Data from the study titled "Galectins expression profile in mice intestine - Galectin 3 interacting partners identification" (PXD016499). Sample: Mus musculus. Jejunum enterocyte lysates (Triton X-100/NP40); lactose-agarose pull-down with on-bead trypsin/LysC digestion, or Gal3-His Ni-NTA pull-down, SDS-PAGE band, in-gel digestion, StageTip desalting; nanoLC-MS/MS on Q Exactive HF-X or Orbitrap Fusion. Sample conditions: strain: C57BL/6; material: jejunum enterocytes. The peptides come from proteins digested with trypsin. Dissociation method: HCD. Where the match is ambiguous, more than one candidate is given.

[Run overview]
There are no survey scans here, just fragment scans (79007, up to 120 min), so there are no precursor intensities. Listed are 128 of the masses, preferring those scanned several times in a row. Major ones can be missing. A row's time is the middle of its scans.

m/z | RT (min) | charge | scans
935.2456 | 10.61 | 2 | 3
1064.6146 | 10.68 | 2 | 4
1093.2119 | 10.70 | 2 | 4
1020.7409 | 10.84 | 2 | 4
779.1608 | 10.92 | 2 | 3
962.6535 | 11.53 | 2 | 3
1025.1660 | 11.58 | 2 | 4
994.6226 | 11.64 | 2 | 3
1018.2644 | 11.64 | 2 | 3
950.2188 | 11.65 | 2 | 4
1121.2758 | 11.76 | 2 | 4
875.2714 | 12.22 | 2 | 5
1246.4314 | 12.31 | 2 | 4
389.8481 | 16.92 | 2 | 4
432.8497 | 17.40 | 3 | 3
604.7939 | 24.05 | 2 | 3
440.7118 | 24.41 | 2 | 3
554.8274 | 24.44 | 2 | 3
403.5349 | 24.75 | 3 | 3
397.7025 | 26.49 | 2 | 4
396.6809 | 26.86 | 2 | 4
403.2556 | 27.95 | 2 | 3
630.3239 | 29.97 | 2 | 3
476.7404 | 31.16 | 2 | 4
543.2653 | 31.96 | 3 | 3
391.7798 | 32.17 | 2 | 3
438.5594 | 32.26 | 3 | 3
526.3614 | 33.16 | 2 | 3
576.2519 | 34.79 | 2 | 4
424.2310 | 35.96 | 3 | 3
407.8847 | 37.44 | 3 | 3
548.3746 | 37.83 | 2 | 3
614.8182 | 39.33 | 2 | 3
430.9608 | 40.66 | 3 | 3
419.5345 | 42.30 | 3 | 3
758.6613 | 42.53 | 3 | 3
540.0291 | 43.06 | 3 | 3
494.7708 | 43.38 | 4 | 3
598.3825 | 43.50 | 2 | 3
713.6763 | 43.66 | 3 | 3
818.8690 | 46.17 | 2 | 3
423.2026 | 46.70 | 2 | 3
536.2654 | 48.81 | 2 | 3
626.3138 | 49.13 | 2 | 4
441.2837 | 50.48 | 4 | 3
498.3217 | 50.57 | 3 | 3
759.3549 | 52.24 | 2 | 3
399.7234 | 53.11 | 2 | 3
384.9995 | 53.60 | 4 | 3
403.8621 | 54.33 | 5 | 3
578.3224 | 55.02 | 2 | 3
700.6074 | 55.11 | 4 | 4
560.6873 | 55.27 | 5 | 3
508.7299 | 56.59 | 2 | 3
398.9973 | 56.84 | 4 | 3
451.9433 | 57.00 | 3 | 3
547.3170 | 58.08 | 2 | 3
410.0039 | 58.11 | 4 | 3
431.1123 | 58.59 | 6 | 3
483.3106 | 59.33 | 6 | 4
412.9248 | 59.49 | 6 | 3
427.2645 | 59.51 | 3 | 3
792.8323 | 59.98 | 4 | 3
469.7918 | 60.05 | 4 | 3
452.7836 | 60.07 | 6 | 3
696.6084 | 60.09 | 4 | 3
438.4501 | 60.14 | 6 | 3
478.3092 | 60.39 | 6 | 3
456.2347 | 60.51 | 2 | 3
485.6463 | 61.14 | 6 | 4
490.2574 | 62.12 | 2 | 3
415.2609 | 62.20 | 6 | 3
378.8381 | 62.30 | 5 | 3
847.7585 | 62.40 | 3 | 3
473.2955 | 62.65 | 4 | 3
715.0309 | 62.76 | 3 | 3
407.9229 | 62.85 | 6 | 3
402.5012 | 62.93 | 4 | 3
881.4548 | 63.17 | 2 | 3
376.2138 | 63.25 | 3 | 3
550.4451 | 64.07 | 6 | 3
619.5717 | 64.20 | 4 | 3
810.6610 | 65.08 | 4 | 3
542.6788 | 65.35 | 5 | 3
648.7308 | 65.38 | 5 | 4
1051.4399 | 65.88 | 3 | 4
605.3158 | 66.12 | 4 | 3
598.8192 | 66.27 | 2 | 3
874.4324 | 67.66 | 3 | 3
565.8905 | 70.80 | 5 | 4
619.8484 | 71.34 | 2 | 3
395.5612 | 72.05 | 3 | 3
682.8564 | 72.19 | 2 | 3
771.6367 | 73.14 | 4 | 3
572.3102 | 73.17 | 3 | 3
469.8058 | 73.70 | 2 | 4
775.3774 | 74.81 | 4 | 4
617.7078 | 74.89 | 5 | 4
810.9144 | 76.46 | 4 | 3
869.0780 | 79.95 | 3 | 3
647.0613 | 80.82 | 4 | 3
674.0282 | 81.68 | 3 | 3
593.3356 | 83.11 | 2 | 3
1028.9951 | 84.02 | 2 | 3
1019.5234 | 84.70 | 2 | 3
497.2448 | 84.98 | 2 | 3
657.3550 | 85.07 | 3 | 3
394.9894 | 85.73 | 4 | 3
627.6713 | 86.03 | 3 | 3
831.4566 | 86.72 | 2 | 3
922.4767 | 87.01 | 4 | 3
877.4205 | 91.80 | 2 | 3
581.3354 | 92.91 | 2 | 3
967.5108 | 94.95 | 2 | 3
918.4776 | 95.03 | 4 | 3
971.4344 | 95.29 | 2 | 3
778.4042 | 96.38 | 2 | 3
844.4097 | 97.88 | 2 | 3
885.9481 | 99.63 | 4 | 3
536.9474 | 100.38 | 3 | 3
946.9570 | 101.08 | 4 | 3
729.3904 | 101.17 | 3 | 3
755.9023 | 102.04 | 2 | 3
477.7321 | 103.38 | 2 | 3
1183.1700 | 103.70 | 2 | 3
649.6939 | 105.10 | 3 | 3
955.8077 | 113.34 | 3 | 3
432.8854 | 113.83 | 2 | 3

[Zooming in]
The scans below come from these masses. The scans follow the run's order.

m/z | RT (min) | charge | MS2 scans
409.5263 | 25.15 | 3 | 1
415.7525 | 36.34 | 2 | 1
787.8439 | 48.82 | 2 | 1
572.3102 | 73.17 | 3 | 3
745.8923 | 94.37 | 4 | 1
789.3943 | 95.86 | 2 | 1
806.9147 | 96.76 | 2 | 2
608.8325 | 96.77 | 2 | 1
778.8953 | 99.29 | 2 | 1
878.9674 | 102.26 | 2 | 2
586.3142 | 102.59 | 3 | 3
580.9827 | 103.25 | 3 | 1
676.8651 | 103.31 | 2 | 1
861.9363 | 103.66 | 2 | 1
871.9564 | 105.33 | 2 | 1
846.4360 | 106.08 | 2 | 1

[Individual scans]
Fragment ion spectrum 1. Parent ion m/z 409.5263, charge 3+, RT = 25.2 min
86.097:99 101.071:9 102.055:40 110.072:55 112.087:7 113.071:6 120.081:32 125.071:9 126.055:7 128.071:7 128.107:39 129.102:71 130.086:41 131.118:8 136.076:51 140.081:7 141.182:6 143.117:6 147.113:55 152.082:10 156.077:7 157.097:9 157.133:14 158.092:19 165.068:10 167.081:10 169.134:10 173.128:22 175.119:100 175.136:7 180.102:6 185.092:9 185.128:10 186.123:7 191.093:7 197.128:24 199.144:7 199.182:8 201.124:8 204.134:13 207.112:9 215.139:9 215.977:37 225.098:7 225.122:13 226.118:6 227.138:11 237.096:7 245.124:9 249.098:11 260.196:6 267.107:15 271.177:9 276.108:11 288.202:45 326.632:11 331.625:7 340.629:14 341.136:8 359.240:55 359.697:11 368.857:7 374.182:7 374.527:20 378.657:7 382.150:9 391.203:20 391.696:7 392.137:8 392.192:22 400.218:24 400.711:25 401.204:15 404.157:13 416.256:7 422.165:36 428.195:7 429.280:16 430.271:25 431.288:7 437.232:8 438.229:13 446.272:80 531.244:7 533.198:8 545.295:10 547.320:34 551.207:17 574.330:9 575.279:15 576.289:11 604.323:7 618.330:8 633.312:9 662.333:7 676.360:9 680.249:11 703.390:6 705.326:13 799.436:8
Annotated peaks: 175.12 -> y1 +R, 288.20 -> y2 +I, 359.24 -> y3 +A, 446.27 -> y4 +S, 547.32 -> y5 +T, 676.36 -> y6 +E, 422.17 -> b3 +[Delta:H(2)C(2)]-EEH, 551.21 -> b4 +E, 276.11 -> b4^2+, 680.25 -> b5 +E, 340.63 -> b5^2+, 158.09 -> y1-17, 271.18 -> y2-17, 404.16 -> b3-18, 533.20 -> b4-18, 331.63 -> b5-18^2+, 382.15 -> b6-18^2+, 128.07 -> a1, 86.10 -> immonium L/I, 102.06 -> immonium E, 110.07 -> immonium H, 112.09 -> immonium R-17
Leading candidate: [Delta:H(2)C(2)]-EEHEETSAIR (confidence 0.80)

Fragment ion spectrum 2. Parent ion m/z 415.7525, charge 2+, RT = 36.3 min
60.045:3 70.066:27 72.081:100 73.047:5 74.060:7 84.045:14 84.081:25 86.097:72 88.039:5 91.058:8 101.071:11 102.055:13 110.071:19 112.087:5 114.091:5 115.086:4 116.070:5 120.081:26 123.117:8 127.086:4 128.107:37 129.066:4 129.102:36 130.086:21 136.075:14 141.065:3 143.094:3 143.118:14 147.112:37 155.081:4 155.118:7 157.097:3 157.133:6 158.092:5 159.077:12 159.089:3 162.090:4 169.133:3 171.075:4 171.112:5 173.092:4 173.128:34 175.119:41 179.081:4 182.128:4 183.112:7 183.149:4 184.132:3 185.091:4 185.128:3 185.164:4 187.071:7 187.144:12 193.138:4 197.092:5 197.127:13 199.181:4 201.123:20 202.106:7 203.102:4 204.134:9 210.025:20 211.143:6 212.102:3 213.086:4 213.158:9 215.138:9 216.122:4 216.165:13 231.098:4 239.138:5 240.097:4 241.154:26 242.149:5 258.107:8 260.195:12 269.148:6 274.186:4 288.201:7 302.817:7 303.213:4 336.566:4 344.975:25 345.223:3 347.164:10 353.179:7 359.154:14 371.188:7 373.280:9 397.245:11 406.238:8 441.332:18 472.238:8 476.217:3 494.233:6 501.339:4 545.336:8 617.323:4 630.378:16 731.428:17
Annotated peaks: 147.11 -> y1 +K, 260.20 -> y2 +L, 373.28 -> y3 +L, 501.34 -> y4 +Q, 630.38 -> y5 +E, 731.43 -> y6 +T, 201.12 -> b2 +VT, 129.10 -> y1-18, 130.09 -> y1-17, 183.11 -> b2-18, 173.13 -> a2, 353.18 -> int. EQL-18, 359.15 -> int. TEQ, 371.19 -> int. EQL, 472.24 -> int. TEQL, 72.08 -> immonium V, 74.06 -> immonium T, 84.05 -> immonium E-18, 84.08 -> immonium K-17, 86.10 -> immonium L/I, 101.07 -> immonium Q, 102.06 -> immonium E
Leading candidate: VTEQLLK (confidence 0.90)

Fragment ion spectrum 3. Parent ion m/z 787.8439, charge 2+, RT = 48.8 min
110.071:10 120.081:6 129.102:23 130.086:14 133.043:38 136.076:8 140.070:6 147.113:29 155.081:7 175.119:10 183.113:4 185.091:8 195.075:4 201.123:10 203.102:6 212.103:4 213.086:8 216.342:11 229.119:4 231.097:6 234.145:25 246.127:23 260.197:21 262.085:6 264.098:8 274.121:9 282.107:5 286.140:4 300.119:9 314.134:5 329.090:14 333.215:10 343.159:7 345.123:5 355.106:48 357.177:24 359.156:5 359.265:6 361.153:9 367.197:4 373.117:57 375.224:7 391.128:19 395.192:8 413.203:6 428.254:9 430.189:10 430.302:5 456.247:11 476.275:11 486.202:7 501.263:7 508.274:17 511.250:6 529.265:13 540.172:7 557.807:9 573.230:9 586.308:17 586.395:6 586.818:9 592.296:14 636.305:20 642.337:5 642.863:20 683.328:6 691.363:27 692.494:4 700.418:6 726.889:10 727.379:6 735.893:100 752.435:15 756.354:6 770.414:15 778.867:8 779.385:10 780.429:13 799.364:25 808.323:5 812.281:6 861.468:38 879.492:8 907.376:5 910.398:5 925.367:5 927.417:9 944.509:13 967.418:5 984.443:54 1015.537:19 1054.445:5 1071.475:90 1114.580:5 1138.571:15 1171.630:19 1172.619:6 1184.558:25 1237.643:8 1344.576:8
Annotated peaks: 147.11 -> y1 +K, 260.20 -> y2 +I, 375.22 -> y3 +D, 476.28 -> y4 +T, 636.31 -> y5 +C[Carbamidomethyl], 799.36 -> y6 +Y, 927.42 -> y7 +Q, 984.44 -> y8 +G, 1071.48 -> y9 +S, 1184.56 -> y10 +L, 231.10 -> b2 +ET, 391.13 -> b3 +C[Carbamidomethyl], 129.10 -> y1-18, 130.09 -> y1-17, 910.40 -> y7-17, 967.42 -> y8-17, 1054.45 -> y9-17, 213.09 -> b2-18, 373.12 -> b3-18, 486.20 -> b4-18, 573.23 -> b5-18, 203.10 -> a2, 361.15 -> int. C[Carbamidomethyl]LS, 540.17 -> int. YC[Carbamidomethyl]TD, 133.04 -> immonium C(cam), 136.08 -> immonium Y
Leading candidate: ETC[Carbamidomethyl]LSGQYC[Carbamidomethyl]TDIK (confidence 0.99)

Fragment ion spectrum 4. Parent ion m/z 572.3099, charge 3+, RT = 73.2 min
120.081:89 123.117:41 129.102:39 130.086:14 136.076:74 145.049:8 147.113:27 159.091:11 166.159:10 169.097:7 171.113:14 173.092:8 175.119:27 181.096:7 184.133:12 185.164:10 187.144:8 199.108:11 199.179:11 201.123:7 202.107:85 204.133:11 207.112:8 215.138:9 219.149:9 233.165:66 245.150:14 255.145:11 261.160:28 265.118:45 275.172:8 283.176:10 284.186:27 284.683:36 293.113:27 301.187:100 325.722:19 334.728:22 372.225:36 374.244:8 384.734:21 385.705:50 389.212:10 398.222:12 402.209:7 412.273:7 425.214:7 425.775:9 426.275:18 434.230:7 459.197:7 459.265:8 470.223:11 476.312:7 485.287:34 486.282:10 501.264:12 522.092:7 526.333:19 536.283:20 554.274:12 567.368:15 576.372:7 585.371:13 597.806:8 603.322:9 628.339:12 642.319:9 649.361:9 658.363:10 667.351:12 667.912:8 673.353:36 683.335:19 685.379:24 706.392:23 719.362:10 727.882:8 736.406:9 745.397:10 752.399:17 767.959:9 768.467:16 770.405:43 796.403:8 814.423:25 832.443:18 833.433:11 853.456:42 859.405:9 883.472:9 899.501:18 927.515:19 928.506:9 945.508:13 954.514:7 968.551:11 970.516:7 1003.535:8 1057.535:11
Annotated peaks: 147.11 -> y1 +K, 204.13 -> y2 +G, 301.19 -> y3 +P, 372.23 -> y4 +A, 501.26 -> y5 +E, 673.35 -> y7 +TA, 770.41 -> y8 +P, 385.71 -> y8^2+, 883.47 -> y9 +L, 970.52 -> y10 +S, 1057.54 -> y11 +S, 597.81 -> y12^2+ +H, 727.88 -> y14^2+ +IF, 261.16 -> b2 +LF, 374.24 -> b3 +I, 658.36 -> b5 +FH, 745.40 -> b6 +S, 832.44 -> b7 +S, 945.51 -> b8 +L, 129.10 -> y1-18, 130.09 -> y1-17, 283.18 -> y3-18, 752.40 -> y8-18, 719.36 -> y14-17^2+, 814.42 -> b7-18, 927.52 -> b8-18, 233.17 -> a2, 425.21 -> int. HSSL, 459.20 -> int. FHSS, 470.22 -> int. PTAEA, 120.08 -> immonium F
Leading candidate: LFIFHSSLPTAEAPGK (confidence 0.99)
Looks chimeric with: YEFGIFNQK [z=2] - 275.17 -> y2, 293.11 -> b2, 389.21 -> y3, 536.28 -> y4, 649.36 -> y5, 853.46 -> y7

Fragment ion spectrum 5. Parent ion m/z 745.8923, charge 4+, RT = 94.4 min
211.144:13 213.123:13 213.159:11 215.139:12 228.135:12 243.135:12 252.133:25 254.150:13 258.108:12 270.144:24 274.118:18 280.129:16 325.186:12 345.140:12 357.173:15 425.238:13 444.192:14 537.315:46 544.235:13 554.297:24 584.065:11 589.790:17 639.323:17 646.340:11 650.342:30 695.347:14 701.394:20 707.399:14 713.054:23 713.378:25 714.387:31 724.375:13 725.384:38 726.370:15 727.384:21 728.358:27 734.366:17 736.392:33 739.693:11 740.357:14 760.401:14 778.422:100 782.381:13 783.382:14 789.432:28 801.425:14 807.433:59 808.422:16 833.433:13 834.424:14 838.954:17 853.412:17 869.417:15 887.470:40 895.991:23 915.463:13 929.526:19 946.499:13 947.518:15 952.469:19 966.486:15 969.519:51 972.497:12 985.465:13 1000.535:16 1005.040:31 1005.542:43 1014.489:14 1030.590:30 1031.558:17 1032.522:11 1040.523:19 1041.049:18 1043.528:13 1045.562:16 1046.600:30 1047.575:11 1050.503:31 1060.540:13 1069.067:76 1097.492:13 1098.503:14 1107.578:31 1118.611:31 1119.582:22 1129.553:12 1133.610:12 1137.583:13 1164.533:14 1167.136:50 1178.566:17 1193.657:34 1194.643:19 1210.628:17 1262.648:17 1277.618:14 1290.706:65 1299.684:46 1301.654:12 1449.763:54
Annotated peaks: 701.39 -> y6, 887.47 -> y7 +W, 1449.76 -> y12, 725.38 -> y12^2+, 789.43 -> y13^2+ +K, 838.95 -> y14^2+ +V, 895.99 -> y15^2+ +N, 969.52 -> y16^2+ +F, 1005.04 -> y17^2+ +A, 1069.07 -> y19^2+ +GA, 713.05 -> y19^3+, 1118.61 -> y20^2+ +V, 1167.14 -> y21^2+ +P, 778.42 -> y21^3+, 1210.63 -> y22^2+ +S, 807.43 -> y22^3+, 972.50 -> b10, 1043.53 -> b11 +A, 1031.56 -> y18-18^2+, 1060.54 -> y19-17^2+, 270.14 -> b3-18, 357.17 -> b4-18, 228.14 -> int. VGA, 254.15 -> int. PVG, 325.19 -> int. PVGA, 1005.54 -> y17^2+ M+1
Leading candidate: VSTSWSPVGAAFNVKPQSHLWNLLGER (confidence 0.90)

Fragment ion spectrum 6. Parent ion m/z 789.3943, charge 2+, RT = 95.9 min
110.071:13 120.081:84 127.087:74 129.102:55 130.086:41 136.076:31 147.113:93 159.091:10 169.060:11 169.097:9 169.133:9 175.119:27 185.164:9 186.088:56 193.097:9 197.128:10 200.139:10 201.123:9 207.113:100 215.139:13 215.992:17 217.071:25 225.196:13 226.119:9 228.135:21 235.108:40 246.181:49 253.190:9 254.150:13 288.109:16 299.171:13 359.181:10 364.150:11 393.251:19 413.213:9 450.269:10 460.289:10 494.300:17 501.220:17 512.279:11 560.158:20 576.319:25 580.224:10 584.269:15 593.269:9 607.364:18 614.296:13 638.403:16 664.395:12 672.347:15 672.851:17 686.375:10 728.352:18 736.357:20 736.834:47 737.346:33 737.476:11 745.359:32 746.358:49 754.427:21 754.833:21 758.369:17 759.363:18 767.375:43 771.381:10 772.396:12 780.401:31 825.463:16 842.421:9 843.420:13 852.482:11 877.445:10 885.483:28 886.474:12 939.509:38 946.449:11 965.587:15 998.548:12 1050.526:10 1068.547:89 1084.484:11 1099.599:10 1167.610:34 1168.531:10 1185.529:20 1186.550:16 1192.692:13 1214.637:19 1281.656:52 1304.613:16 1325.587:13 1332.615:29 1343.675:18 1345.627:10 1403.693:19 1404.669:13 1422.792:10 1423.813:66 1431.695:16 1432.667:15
Annotated peaks: nothing assigned
Leading candidate: not identified

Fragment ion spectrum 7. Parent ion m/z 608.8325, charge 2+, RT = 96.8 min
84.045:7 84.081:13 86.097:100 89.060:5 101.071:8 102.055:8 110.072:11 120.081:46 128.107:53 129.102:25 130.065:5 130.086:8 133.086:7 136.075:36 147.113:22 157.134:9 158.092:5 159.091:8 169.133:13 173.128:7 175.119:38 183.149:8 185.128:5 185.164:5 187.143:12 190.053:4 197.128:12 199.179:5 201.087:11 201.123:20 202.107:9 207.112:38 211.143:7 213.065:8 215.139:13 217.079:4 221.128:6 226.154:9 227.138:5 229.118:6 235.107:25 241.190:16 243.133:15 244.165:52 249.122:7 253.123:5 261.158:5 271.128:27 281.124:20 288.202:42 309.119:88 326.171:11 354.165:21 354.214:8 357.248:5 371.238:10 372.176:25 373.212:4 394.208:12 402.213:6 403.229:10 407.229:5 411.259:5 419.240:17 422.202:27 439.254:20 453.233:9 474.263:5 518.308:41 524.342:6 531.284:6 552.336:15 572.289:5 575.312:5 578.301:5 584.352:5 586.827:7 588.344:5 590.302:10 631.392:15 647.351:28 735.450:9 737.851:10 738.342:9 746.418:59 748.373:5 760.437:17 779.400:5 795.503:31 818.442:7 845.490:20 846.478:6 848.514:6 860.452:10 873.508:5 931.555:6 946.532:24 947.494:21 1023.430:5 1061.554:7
Annotated peaks: 175.12 -> y1 +R, 371.24 -> y3 +PV, 518.31 -> y4 +F, 647.35 -> y5 +E, 746.42 -> y6 +V, 845.49 -> y7 +V, 946.53 -> y8 +T, 1061.55 -> y9 +D, 531.28 -> y9^2+, 271.13 -> b2 +[Acetyl]-LD, 372.18 -> b3 +T, 158.09 -> y1-17, 354.21 -> y3-17, 354.17 -> b3-18, 453.23 -> b4-18, 128.11 -> a1, 243.13 -> a2, 84.05 -> immonium E-18, 86.10 -> immonium L/I, 102.06 -> immonium E, 120.08 -> immonium F
Leading candidate: [Acetyl]-LDTVVEFPVR (confidence 0.85)

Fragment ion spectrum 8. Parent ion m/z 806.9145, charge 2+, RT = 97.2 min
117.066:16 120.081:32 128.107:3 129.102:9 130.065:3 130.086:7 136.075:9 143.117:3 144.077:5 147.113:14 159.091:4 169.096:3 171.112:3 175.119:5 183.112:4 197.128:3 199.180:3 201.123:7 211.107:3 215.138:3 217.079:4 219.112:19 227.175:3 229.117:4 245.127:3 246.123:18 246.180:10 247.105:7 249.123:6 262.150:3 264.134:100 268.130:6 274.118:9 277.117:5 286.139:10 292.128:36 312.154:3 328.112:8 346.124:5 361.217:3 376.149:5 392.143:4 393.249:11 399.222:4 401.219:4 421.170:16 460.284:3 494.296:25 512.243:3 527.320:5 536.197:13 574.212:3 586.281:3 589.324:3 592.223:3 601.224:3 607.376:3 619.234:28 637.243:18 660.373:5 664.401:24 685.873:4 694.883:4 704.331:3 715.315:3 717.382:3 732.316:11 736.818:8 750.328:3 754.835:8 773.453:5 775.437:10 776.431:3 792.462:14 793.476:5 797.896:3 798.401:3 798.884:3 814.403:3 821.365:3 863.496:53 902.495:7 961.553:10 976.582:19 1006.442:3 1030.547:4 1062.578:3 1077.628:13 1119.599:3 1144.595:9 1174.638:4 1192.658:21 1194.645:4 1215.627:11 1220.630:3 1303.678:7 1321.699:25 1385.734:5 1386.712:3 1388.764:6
Annotated peaks: 147.11 -> y1 +K, 246.18 -> y2 +V, 393.25 -> y3 +F, 494.30 -> y4 +T, 607.38 -> y5 +I, 664.40 -> y6 +G, 792.46 -> y7 +Q, 863.50 -> y8 +A, 976.58 -> y9 +I, 1077.63 -> y10 +T, 1192.66 -> y11 +D, 1321.70 -> y12 +E, 292.13 -> b2 +[Carbamidomethyl]-SF, 421.17 -> b3 +E, 536.20 -> b4 +D, 637.24 -> b5 +T, 750.33 -> b6 +I, 821.37 -> b7 +A, 1006.44 -> b9 +QG, 129.10 -> y1-18, 130.09 -> y1-17, 775.44 -> y7-17, 1174.64 -> y11-18, 1303.68 -> y12-18, 274.12 -> b2-18, 619.23 -> b5-18, 732.32 -> b6-18, 117.07 -> a1, 264.13 -> a2, 798.40 -> prec-17^2+, 143.12 -> int. GI-28, 171.11 -> int. GI, 197.13 -> int. TI-18, 215.14 -> int. TI, 217.08 -> int. DT, 249.12 -> int. TF, 277.12 -> int. FE, 328.11 -> int. EDT-18, 346.12 -> int. EDT, 392.14 -> int. FED, 120.08 -> immonium F
Leading candidate: [Carbamidomethyl]-SFEDTIAQGITFVK (confidence 0.70)

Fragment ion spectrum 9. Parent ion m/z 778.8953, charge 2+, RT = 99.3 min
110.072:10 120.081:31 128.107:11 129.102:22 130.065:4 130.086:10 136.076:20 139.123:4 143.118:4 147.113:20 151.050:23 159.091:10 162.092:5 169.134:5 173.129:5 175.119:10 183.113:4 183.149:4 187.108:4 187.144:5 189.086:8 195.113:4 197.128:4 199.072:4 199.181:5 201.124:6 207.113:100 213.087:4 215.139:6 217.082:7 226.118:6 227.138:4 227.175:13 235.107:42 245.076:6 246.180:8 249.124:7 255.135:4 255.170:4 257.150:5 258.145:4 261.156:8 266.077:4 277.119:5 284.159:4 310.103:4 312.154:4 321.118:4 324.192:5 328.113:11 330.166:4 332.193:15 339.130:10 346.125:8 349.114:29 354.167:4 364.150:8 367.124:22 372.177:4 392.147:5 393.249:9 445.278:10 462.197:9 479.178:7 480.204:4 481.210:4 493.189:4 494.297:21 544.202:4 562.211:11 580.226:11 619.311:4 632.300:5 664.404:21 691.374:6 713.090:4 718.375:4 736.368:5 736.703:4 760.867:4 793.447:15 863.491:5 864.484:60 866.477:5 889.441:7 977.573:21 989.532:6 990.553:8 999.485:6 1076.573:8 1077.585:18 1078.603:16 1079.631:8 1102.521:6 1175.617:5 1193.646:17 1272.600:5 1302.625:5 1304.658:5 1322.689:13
Annotated peaks: 147.11 -> y1 +K, 246.18 -> y2 +V, 393.25 -> y3 +F, 494.30 -> y4 +T, 664.40 -> y6 +GI, 793.45 -> y7 +Q[Deamidated], 864.48 -> y8 +A, 977.57 -> y9 +I, 1078.60 -> y10 +T, 1193.65 -> y11 +D, 1322.69 -> y12 +E, 235.11 -> b2 +SF, 364.15 -> b3 +E, 479.18 -> b4 +D, 580.23 -> b5 +T, 129.10 -> y1-18, 130.09 -> y1-17, 1175.62 -> y11-18, 1304.66 -> y12-18, 562.21 -> b5-18, 207.11 -> a2, 187.14 -> int. TI-28, 189.09 -> int. DT-28, 197.13 -> int. TI-18, 199.07 -> int. DT-18, 215.14 -> int. TI, 217.08 -> int. DT, 245.08 -> int. ED, 249.12 -> int. TF, 277.12 -> int. FE, 312.15 -> int. DTI-18, 328.11 -> int. EDT-18, 330.17 -> int. DTI, 346.13 -> int. EDT, 392.15 -> int. FED, 120.08 -> immonium F
Leading candidate: SFEDTIAQ[Deamidated]GITFVK (confidence 0.99)

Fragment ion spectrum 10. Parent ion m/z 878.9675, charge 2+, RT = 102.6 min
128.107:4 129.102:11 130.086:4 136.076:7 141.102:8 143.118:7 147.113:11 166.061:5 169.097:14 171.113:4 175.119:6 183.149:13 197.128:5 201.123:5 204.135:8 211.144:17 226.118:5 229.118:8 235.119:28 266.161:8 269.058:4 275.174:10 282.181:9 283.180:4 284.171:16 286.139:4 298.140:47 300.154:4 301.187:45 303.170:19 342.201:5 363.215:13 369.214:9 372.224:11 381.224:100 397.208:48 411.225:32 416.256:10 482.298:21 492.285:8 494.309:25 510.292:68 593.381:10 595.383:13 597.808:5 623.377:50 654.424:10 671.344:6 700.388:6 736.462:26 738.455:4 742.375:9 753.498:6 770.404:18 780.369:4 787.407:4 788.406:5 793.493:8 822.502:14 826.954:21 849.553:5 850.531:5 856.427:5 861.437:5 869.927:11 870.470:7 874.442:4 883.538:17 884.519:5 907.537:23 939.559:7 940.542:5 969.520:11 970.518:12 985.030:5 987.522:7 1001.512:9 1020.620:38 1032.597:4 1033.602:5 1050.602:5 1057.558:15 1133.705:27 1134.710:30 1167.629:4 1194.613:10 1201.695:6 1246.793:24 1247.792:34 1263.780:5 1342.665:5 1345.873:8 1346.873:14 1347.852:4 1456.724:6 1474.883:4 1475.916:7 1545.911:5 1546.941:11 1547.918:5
Compared with scan 4, the neutral mass is about 42.01 Da heavier. Recurring here: scan 4's y1, y2, y3, y4, y8, y10, y11 and y12^2+. Shifted by that mass: scan 4's b2 to 303.17, b3 to 416.26, b5 to 700.39, b6 to 787.41, b7 to 874.44.
Annotated peaks: 147.11 -> y1 +K, 204.14 -> y2 +G, 301.19 -> y3 +P, 372.22 -> y4 +A, 770.40 -> y8, 970.52 -> y10 +SL, 1057.56 -> y11 +S, 1194.61 -> y12 +H, 597.81 -> y12^2+, 671.34 -> y13^2+ +F, 303.17 -> b2 +[Acetyl]-LF, 416.26 -> b3 +I, 700.39 -> b5 +FH, 787.41 -> b6 +S, 874.44 -> b7 +S, 987.52 -> b8 +L, 1456.72 -> b13, 129.10 -> y1-18, 130.09 -> y1-17, 856.43 -> b7-18, 969.52 -> b8-18, 1167.63 -> b10-18, 128.11 -> a1, 275.17 -> a2
Leading candidate: [Acetyl]-LFIFHSSLPTAEAPGK (confidence 0.70)

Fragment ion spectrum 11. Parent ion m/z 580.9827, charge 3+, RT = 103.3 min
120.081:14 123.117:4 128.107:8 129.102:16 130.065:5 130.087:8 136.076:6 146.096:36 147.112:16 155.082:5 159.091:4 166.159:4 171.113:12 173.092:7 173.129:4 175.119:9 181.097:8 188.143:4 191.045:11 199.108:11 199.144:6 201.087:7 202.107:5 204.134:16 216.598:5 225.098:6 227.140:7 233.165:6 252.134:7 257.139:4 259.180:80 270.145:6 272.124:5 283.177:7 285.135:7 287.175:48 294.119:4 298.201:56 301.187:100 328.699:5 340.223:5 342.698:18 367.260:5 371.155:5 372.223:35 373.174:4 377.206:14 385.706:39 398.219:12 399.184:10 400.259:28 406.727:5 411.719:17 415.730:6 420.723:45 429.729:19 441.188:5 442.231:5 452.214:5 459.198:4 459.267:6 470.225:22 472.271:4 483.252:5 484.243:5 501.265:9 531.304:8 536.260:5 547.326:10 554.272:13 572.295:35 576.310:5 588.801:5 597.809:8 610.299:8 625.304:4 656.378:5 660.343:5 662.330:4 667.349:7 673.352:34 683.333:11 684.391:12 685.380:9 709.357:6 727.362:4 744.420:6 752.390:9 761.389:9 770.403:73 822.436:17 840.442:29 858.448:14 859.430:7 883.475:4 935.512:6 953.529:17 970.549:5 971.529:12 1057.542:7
Compared with scan 4, this peptide measures about 26.02 Da heavier. The peaks in common include that scan's y3, y4, y5, y7, y8, y8^2+, y11 and y12^2+. Moved by the same mass: scan 4's b2 to 287.18, b3 to 400.26, b5 to 684.39, b7 to 858.45, b8 to 971.53.
Annotated peaks: 147.11 -> y1 +K, 204.13 -> y2 +G, 301.19 -> y3 +P, 372.22 -> y4 +A, 501.27 -> y5 +E, 673.35 -> y7 +TA, 770.40 -> y8 +P, 385.71 -> y8^2+, 1057.54 -> y11 +SSL, 597.81 -> y12^2+ +H, 287.18 -> b2 +[Delta:H(2)C(2)]-LF, 400.26 -> b3 +I, 547.33 -> b4 +F, 684.39 -> b5 +H, 342.70 -> b5^2+, 858.45 -> b7 +SS, 429.73 -> b7^2+, 971.53 -> b8 +L, 129.10 -> y1-18, 130.09 -> y1-17, 283.18 -> y3-18, 483.25 -> y5-18, 484.24 -> y5-17, 752.39 -> y8-18, 588.80 -> y12-18^2+, 377.21 -> b6-18^2+, 840.44 -> b7-18, 420.72 -> b7-18^2+, 953.53 -> b8-18, 576.31 -> b10-18^2+, 259.18 -> a2, 155.08 -> int. PG, 171.11 -> int. PT-28, 173.09 -> int. TA, 181.10 -> int. PT-18, 199.11 -> int. PT, 201.09 -> int. AE, 225.10 -> int. HS, 252.13 -> int. PTA-18, 257.14 -> int. FH-28, 270.15 -> int. PTA, 272.12 -> int. AEA, 285.14 -> int. FH, 373.17 -> int. TAEA, 398.22 -> int. IFH, 399.18 -> int. PTAE, 459.20 -> int. FHSS, 470.23 -> int. PTAEA, 120.08 -> immonium F
Leading candidate: [Delta:H(2)C(2)]-LFIFHSSLPTAEAPGK (confidence 0.80)

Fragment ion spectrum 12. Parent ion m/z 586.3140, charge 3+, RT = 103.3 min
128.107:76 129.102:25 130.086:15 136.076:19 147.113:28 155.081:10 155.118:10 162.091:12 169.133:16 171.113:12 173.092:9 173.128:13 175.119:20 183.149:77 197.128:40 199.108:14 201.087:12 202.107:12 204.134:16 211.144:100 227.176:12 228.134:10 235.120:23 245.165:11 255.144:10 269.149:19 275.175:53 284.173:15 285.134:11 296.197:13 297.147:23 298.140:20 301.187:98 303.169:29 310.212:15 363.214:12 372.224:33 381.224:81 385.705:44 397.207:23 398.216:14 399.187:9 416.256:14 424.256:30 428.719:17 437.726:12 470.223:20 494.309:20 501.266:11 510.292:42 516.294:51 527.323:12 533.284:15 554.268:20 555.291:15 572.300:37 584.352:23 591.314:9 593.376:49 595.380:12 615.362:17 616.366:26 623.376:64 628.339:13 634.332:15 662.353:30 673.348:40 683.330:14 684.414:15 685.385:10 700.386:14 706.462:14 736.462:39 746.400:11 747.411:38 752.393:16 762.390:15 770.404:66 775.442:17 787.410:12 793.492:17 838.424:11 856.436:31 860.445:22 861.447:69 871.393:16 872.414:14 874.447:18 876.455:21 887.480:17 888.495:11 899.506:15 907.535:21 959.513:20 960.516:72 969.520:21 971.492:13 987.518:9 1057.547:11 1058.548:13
Compared with scan 4, this peptide measures about 42.01 Da heavier. Shared peaks include that scan's y2, y3, y4, y5, y7, y8, y8^2+ and y11. Shifted by that mass: that scan's b2 to 303.17, b3 to 416.26, b5 to 700.39, b6 to 787.41, b7 to 874.45.
Annotated peaks: 147.11 -> y1 +K, 204.13 -> y2 +G, 301.19 -> y3 +P, 372.22 -> y4 +A, 501.27 -> y5 +E, 572.30 -> y6 +A, 673.35 -> y7 +T, 770.40 -> y8 +P, 385.71 -> y8^2+, 1057.55 -> y11 +SSL, 303.17 -> b2 +[Acetyl]-LF, 416.26 -> b3 +I, 700.39 -> b5 +FH, 787.41 -> b6 +S, 874.45 -> b7 +S, 437.73 -> b7^2+, 987.52 -> b8 +L, 129.10 -> y1-18, 130.09 -> y1-17, 752.39 -> y8-18, 856.44 -> b7-18, 428.72 -> b7-18^2+, 969.52 -> b8-18, 128.11 -> a1, 275.18 -> a2, 298.14 -> int. EAP, 398.22 -> int. IFH, 399.19 -> int. PTAE, 470.22 -> int. PTAEA, 1058.55 -> y11 M+1
Leading candidate: [Acetyl]-LFIFHSSLPTAEAPGK (confidence 0.85)

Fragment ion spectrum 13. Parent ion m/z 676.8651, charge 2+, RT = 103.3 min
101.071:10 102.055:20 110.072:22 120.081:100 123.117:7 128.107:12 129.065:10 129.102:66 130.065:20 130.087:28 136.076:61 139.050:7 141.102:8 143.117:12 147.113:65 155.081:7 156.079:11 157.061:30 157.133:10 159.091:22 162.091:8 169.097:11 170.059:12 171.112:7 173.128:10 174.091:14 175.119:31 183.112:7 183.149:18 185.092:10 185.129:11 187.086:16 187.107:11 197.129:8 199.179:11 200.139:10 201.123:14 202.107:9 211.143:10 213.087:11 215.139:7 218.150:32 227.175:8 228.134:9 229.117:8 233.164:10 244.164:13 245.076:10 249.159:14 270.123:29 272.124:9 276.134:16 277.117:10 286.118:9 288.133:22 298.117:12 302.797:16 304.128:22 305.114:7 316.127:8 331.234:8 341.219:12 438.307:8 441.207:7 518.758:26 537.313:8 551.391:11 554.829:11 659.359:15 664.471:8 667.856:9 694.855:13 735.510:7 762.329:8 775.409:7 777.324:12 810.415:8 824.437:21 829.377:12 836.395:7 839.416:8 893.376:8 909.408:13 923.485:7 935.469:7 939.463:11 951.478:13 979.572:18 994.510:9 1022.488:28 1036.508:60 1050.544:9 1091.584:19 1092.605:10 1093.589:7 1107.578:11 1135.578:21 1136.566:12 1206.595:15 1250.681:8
Annotated peaks: 147.11 -> y1 +K, 218.15 -> y2 +A, 331.23 -> y3 +L, 554.83 -> y9^2+, 245.08 -> b2 +[Acetyl]-SD, 909.41 -> b7, 1022.49 -> b8 +L, 1135.58 -> b9 +L, 129.10 -> y1-18, 130.09 -> y1-17, 200.14 -> y2-18, 201.12 -> y2-17, 102.06 -> a1, 1107.58 -> a9, 667.86 -> prec-18^2+, 120.08 -> immonium F
Leading candidate: [Acetyl]-SDVFRDFLLAK (confidence 0.75)

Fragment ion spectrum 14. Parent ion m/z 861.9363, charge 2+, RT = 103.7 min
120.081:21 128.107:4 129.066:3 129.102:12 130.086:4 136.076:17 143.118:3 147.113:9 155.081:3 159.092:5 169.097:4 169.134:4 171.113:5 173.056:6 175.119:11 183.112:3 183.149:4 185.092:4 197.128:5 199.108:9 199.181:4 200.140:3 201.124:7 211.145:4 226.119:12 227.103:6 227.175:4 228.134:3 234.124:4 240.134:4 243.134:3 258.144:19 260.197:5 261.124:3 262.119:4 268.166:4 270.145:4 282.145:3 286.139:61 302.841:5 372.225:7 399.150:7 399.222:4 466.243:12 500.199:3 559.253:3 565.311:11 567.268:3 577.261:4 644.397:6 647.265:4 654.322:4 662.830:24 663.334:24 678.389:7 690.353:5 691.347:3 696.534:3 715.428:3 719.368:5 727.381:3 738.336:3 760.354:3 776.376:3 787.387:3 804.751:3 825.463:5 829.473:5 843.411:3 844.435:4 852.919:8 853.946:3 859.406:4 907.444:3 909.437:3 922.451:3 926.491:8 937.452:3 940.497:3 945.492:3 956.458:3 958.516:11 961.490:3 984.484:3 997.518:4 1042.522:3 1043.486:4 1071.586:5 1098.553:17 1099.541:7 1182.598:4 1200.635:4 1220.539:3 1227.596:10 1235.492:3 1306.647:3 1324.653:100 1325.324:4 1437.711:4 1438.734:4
Annotated peaks: 175.12 -> y1 +R, 466.24 -> y4 +GYA, 565.31 -> y5 +V, 678.39 -> y6 +I, 825.46 -> y7 +F, 926.49 -> y8 +T, 1098.55 -> y9 +D[Carbamidomethyl], 1227.60 -> y10 +E, 1324.65 -> y11 +P, 662.83 -> y11^2+, 1437.71 -> y12 +L, 719.37 -> y12^2+, 173.06 -> b2 +DG, 286.14 -> b3 +L, 399.22 -> b4 +L, 1306.65 -> y11-18, 654.32 -> y11-17^2+, 258.14 -> a3, 852.92 -> prec-18^2+, 143.12 -> int. GL-28, 171.11 -> int. GL, 183.15 -> int. LP-28, 199.11 -> int. PE-28, 199.18 -> int. LL-28, 211.15 -> int. LP, 227.10 -> int. PE, 227.18 -> int. LL, 399.15 -> int. PED[Carbamidomethyl], 500.20 -> int. PED[Carbamidomethyl]T, 647.27 -> int. PED[Carbamidomethyl]TF, 760.35 -> int. PED[Carbamidomethyl]TFI, 120.08 -> immonium F, 136.08 -> immonium Y, 663.33 -> y11^2+ M+1
Leading candidate: DGLLPED[Carbamidomethyl]TFIVGYAR (confidence 0.90)

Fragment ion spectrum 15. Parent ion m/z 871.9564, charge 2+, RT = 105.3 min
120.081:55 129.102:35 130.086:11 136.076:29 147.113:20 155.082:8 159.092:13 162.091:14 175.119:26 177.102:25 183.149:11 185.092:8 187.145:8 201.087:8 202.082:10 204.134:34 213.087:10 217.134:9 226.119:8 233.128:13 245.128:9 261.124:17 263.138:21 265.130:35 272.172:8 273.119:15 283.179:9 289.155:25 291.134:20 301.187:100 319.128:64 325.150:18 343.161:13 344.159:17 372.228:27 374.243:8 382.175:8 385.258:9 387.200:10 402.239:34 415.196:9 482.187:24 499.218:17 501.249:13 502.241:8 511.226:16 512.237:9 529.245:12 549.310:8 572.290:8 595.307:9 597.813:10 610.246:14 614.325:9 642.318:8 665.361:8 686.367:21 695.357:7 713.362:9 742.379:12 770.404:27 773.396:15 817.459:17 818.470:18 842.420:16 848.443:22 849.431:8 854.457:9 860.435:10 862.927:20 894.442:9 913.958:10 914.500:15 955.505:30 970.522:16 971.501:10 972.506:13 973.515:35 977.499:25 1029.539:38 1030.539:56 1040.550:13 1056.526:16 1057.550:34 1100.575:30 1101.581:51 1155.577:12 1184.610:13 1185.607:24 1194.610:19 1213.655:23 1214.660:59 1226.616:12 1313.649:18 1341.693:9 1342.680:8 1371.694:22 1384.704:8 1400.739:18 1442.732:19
Relative to scan 4, the neutral mass is about 27.99 Da heavier. The peaks in common include scan 4's y1, y2, y3, y4, y8, y10, y11 and y12^2+. Shifted by that mass: scan 4's b2 to 289.16, b3 to 402.24, b5 to 686.37, b6 to 773.40, b7 to 860.44.
Annotated peaks: 147.11 -> y1 +K, 204.13 -> y2 +G, 301.19 -> y3 +P, 372.23 -> y4 +A, 770.40 -> y8, 970.52 -> y10 +SL, 1057.55 -> y11 +S, 1194.61 -> y12 +H, 597.81 -> y12^2+, 289.16 -> b2 +[Formyl]-LF, 402.24 -> b3 +I, 549.31 -> b4 +F, 686.37 -> b5 +H, 773.40 -> b6 +S, 860.44 -> b7 +S, 973.52 -> b8 +L, 1371.69 -> b12, 1442.73 -> b13 +A, 129.10 -> y1-18, 130.09 -> y1-17, 283.18 -> y3-18, 842.42 -> b7-18, 955.51 -> b8-18, 374.24 -> a3, 226.12 -> int. APG, 120.08 -> immonium F
Leading candidate: [Formyl]-LFIFHSSLPTAEAPGK (confidence 0.85)

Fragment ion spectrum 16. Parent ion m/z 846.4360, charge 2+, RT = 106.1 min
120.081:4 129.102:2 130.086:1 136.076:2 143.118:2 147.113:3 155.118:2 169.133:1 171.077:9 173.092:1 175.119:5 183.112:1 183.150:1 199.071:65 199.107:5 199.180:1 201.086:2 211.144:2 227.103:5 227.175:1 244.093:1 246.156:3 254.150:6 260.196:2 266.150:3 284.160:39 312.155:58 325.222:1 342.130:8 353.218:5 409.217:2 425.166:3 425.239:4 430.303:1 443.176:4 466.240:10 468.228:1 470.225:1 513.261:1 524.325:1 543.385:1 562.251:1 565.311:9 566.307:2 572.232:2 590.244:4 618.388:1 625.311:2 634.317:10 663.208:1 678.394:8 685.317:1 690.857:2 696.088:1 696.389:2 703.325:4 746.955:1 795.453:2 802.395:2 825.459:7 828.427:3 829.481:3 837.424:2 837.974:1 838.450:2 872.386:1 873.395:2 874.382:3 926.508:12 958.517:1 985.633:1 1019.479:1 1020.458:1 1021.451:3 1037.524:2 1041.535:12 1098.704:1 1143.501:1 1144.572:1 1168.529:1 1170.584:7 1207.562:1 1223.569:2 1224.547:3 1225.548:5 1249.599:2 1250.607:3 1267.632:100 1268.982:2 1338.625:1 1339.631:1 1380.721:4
Relative to scan 14, this peptide measures about 31.00 Da lighter. Recurring here: that scan's y1, y4, y5, y6, y7 and y8.
Annotated peaks: 175.12 -> y1 +R, 246.16 -> y2 +A, 409.22 -> y3 +Y, 466.24 -> y4 +G, 565.31 -> y5 +V, 678.39 -> y6 +I, 825.46 -> y7 +F, 926.51 -> y8 +T, 1041.54 -> y9 +D, 1170.58 -> y10 +E, 1267.63 -> y11 +P, 634.32 -> y11^2+, 1380.72 -> y12 +L, 690.86 -> y12^2+, 199.07 -> b2 +[Delta:H(2)C(2)]-DG, 312.16 -> b3 +L, 425.24 -> b4 +L, 1250.61 -> y11-17, 625.31 -> y11-18^2+, 171.08 -> a2, 284.16 -> a3, 837.42 -> prec-18^2+, 183.15 -> int. LP-28, 199.11 -> int. PE-28, 199.18 -> int. LL-28, 211.14 -> int. LP, 227.10 -> int. PE, 227.18 -> int. LL, 342.13 -> int. PED, 443.18 -> int. PEDT, 590.24 -> int. PEDTF, 703.33 -> int. PEDTFI, 120.08 -> immonium F, 136.08 -> immonium Y
Leading candidate: [Delta:H(2)C(2)]-DGLLPEDTFIVGYAR (confidence 0.85)

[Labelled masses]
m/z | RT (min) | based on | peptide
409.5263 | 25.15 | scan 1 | [Delta:H(2)C(2)]-EEHEETSAIR (uncertain)
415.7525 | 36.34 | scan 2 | VTEQLLK
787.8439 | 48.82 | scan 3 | ETC[Carbamidomethyl]LSGQYC[Carbamidomethyl]TDIK
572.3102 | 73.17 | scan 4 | LFIFHSSLPTAEAPGK
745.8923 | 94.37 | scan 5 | VSTSWSPVGAAFNVKPQSHLWNLLGER
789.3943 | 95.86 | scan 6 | unassigned
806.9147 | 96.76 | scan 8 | [Carbamidomethyl]-SFEDTIAQGITFVK (uncertain)
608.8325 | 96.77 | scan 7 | [Acetyl]-LDTVVEFPVR
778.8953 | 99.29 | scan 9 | SFEDTIAQ[Deamidated]GITFVK
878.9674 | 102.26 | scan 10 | [Acetyl]-LFIFHSSLPTAEAPGK (uncertain)
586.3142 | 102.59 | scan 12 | [Acetyl]-LFIFHSSLPTAEAPGK
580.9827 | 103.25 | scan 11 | [Delta:H(2)C(2)]-LFIFHSSLPTAEAPGK (uncertain)
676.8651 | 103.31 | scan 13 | [Acetyl]-SDVFRDFLLAK (uncertain)
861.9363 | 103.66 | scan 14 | DGLLPED[Carbamidomethyl]TFIVGYAR
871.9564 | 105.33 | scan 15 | [Formyl]-LFIFHSSLPTAEAPGK
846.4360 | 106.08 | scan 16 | [Delta:H(2)C(2)]-DGLLPEDTFIVGYAR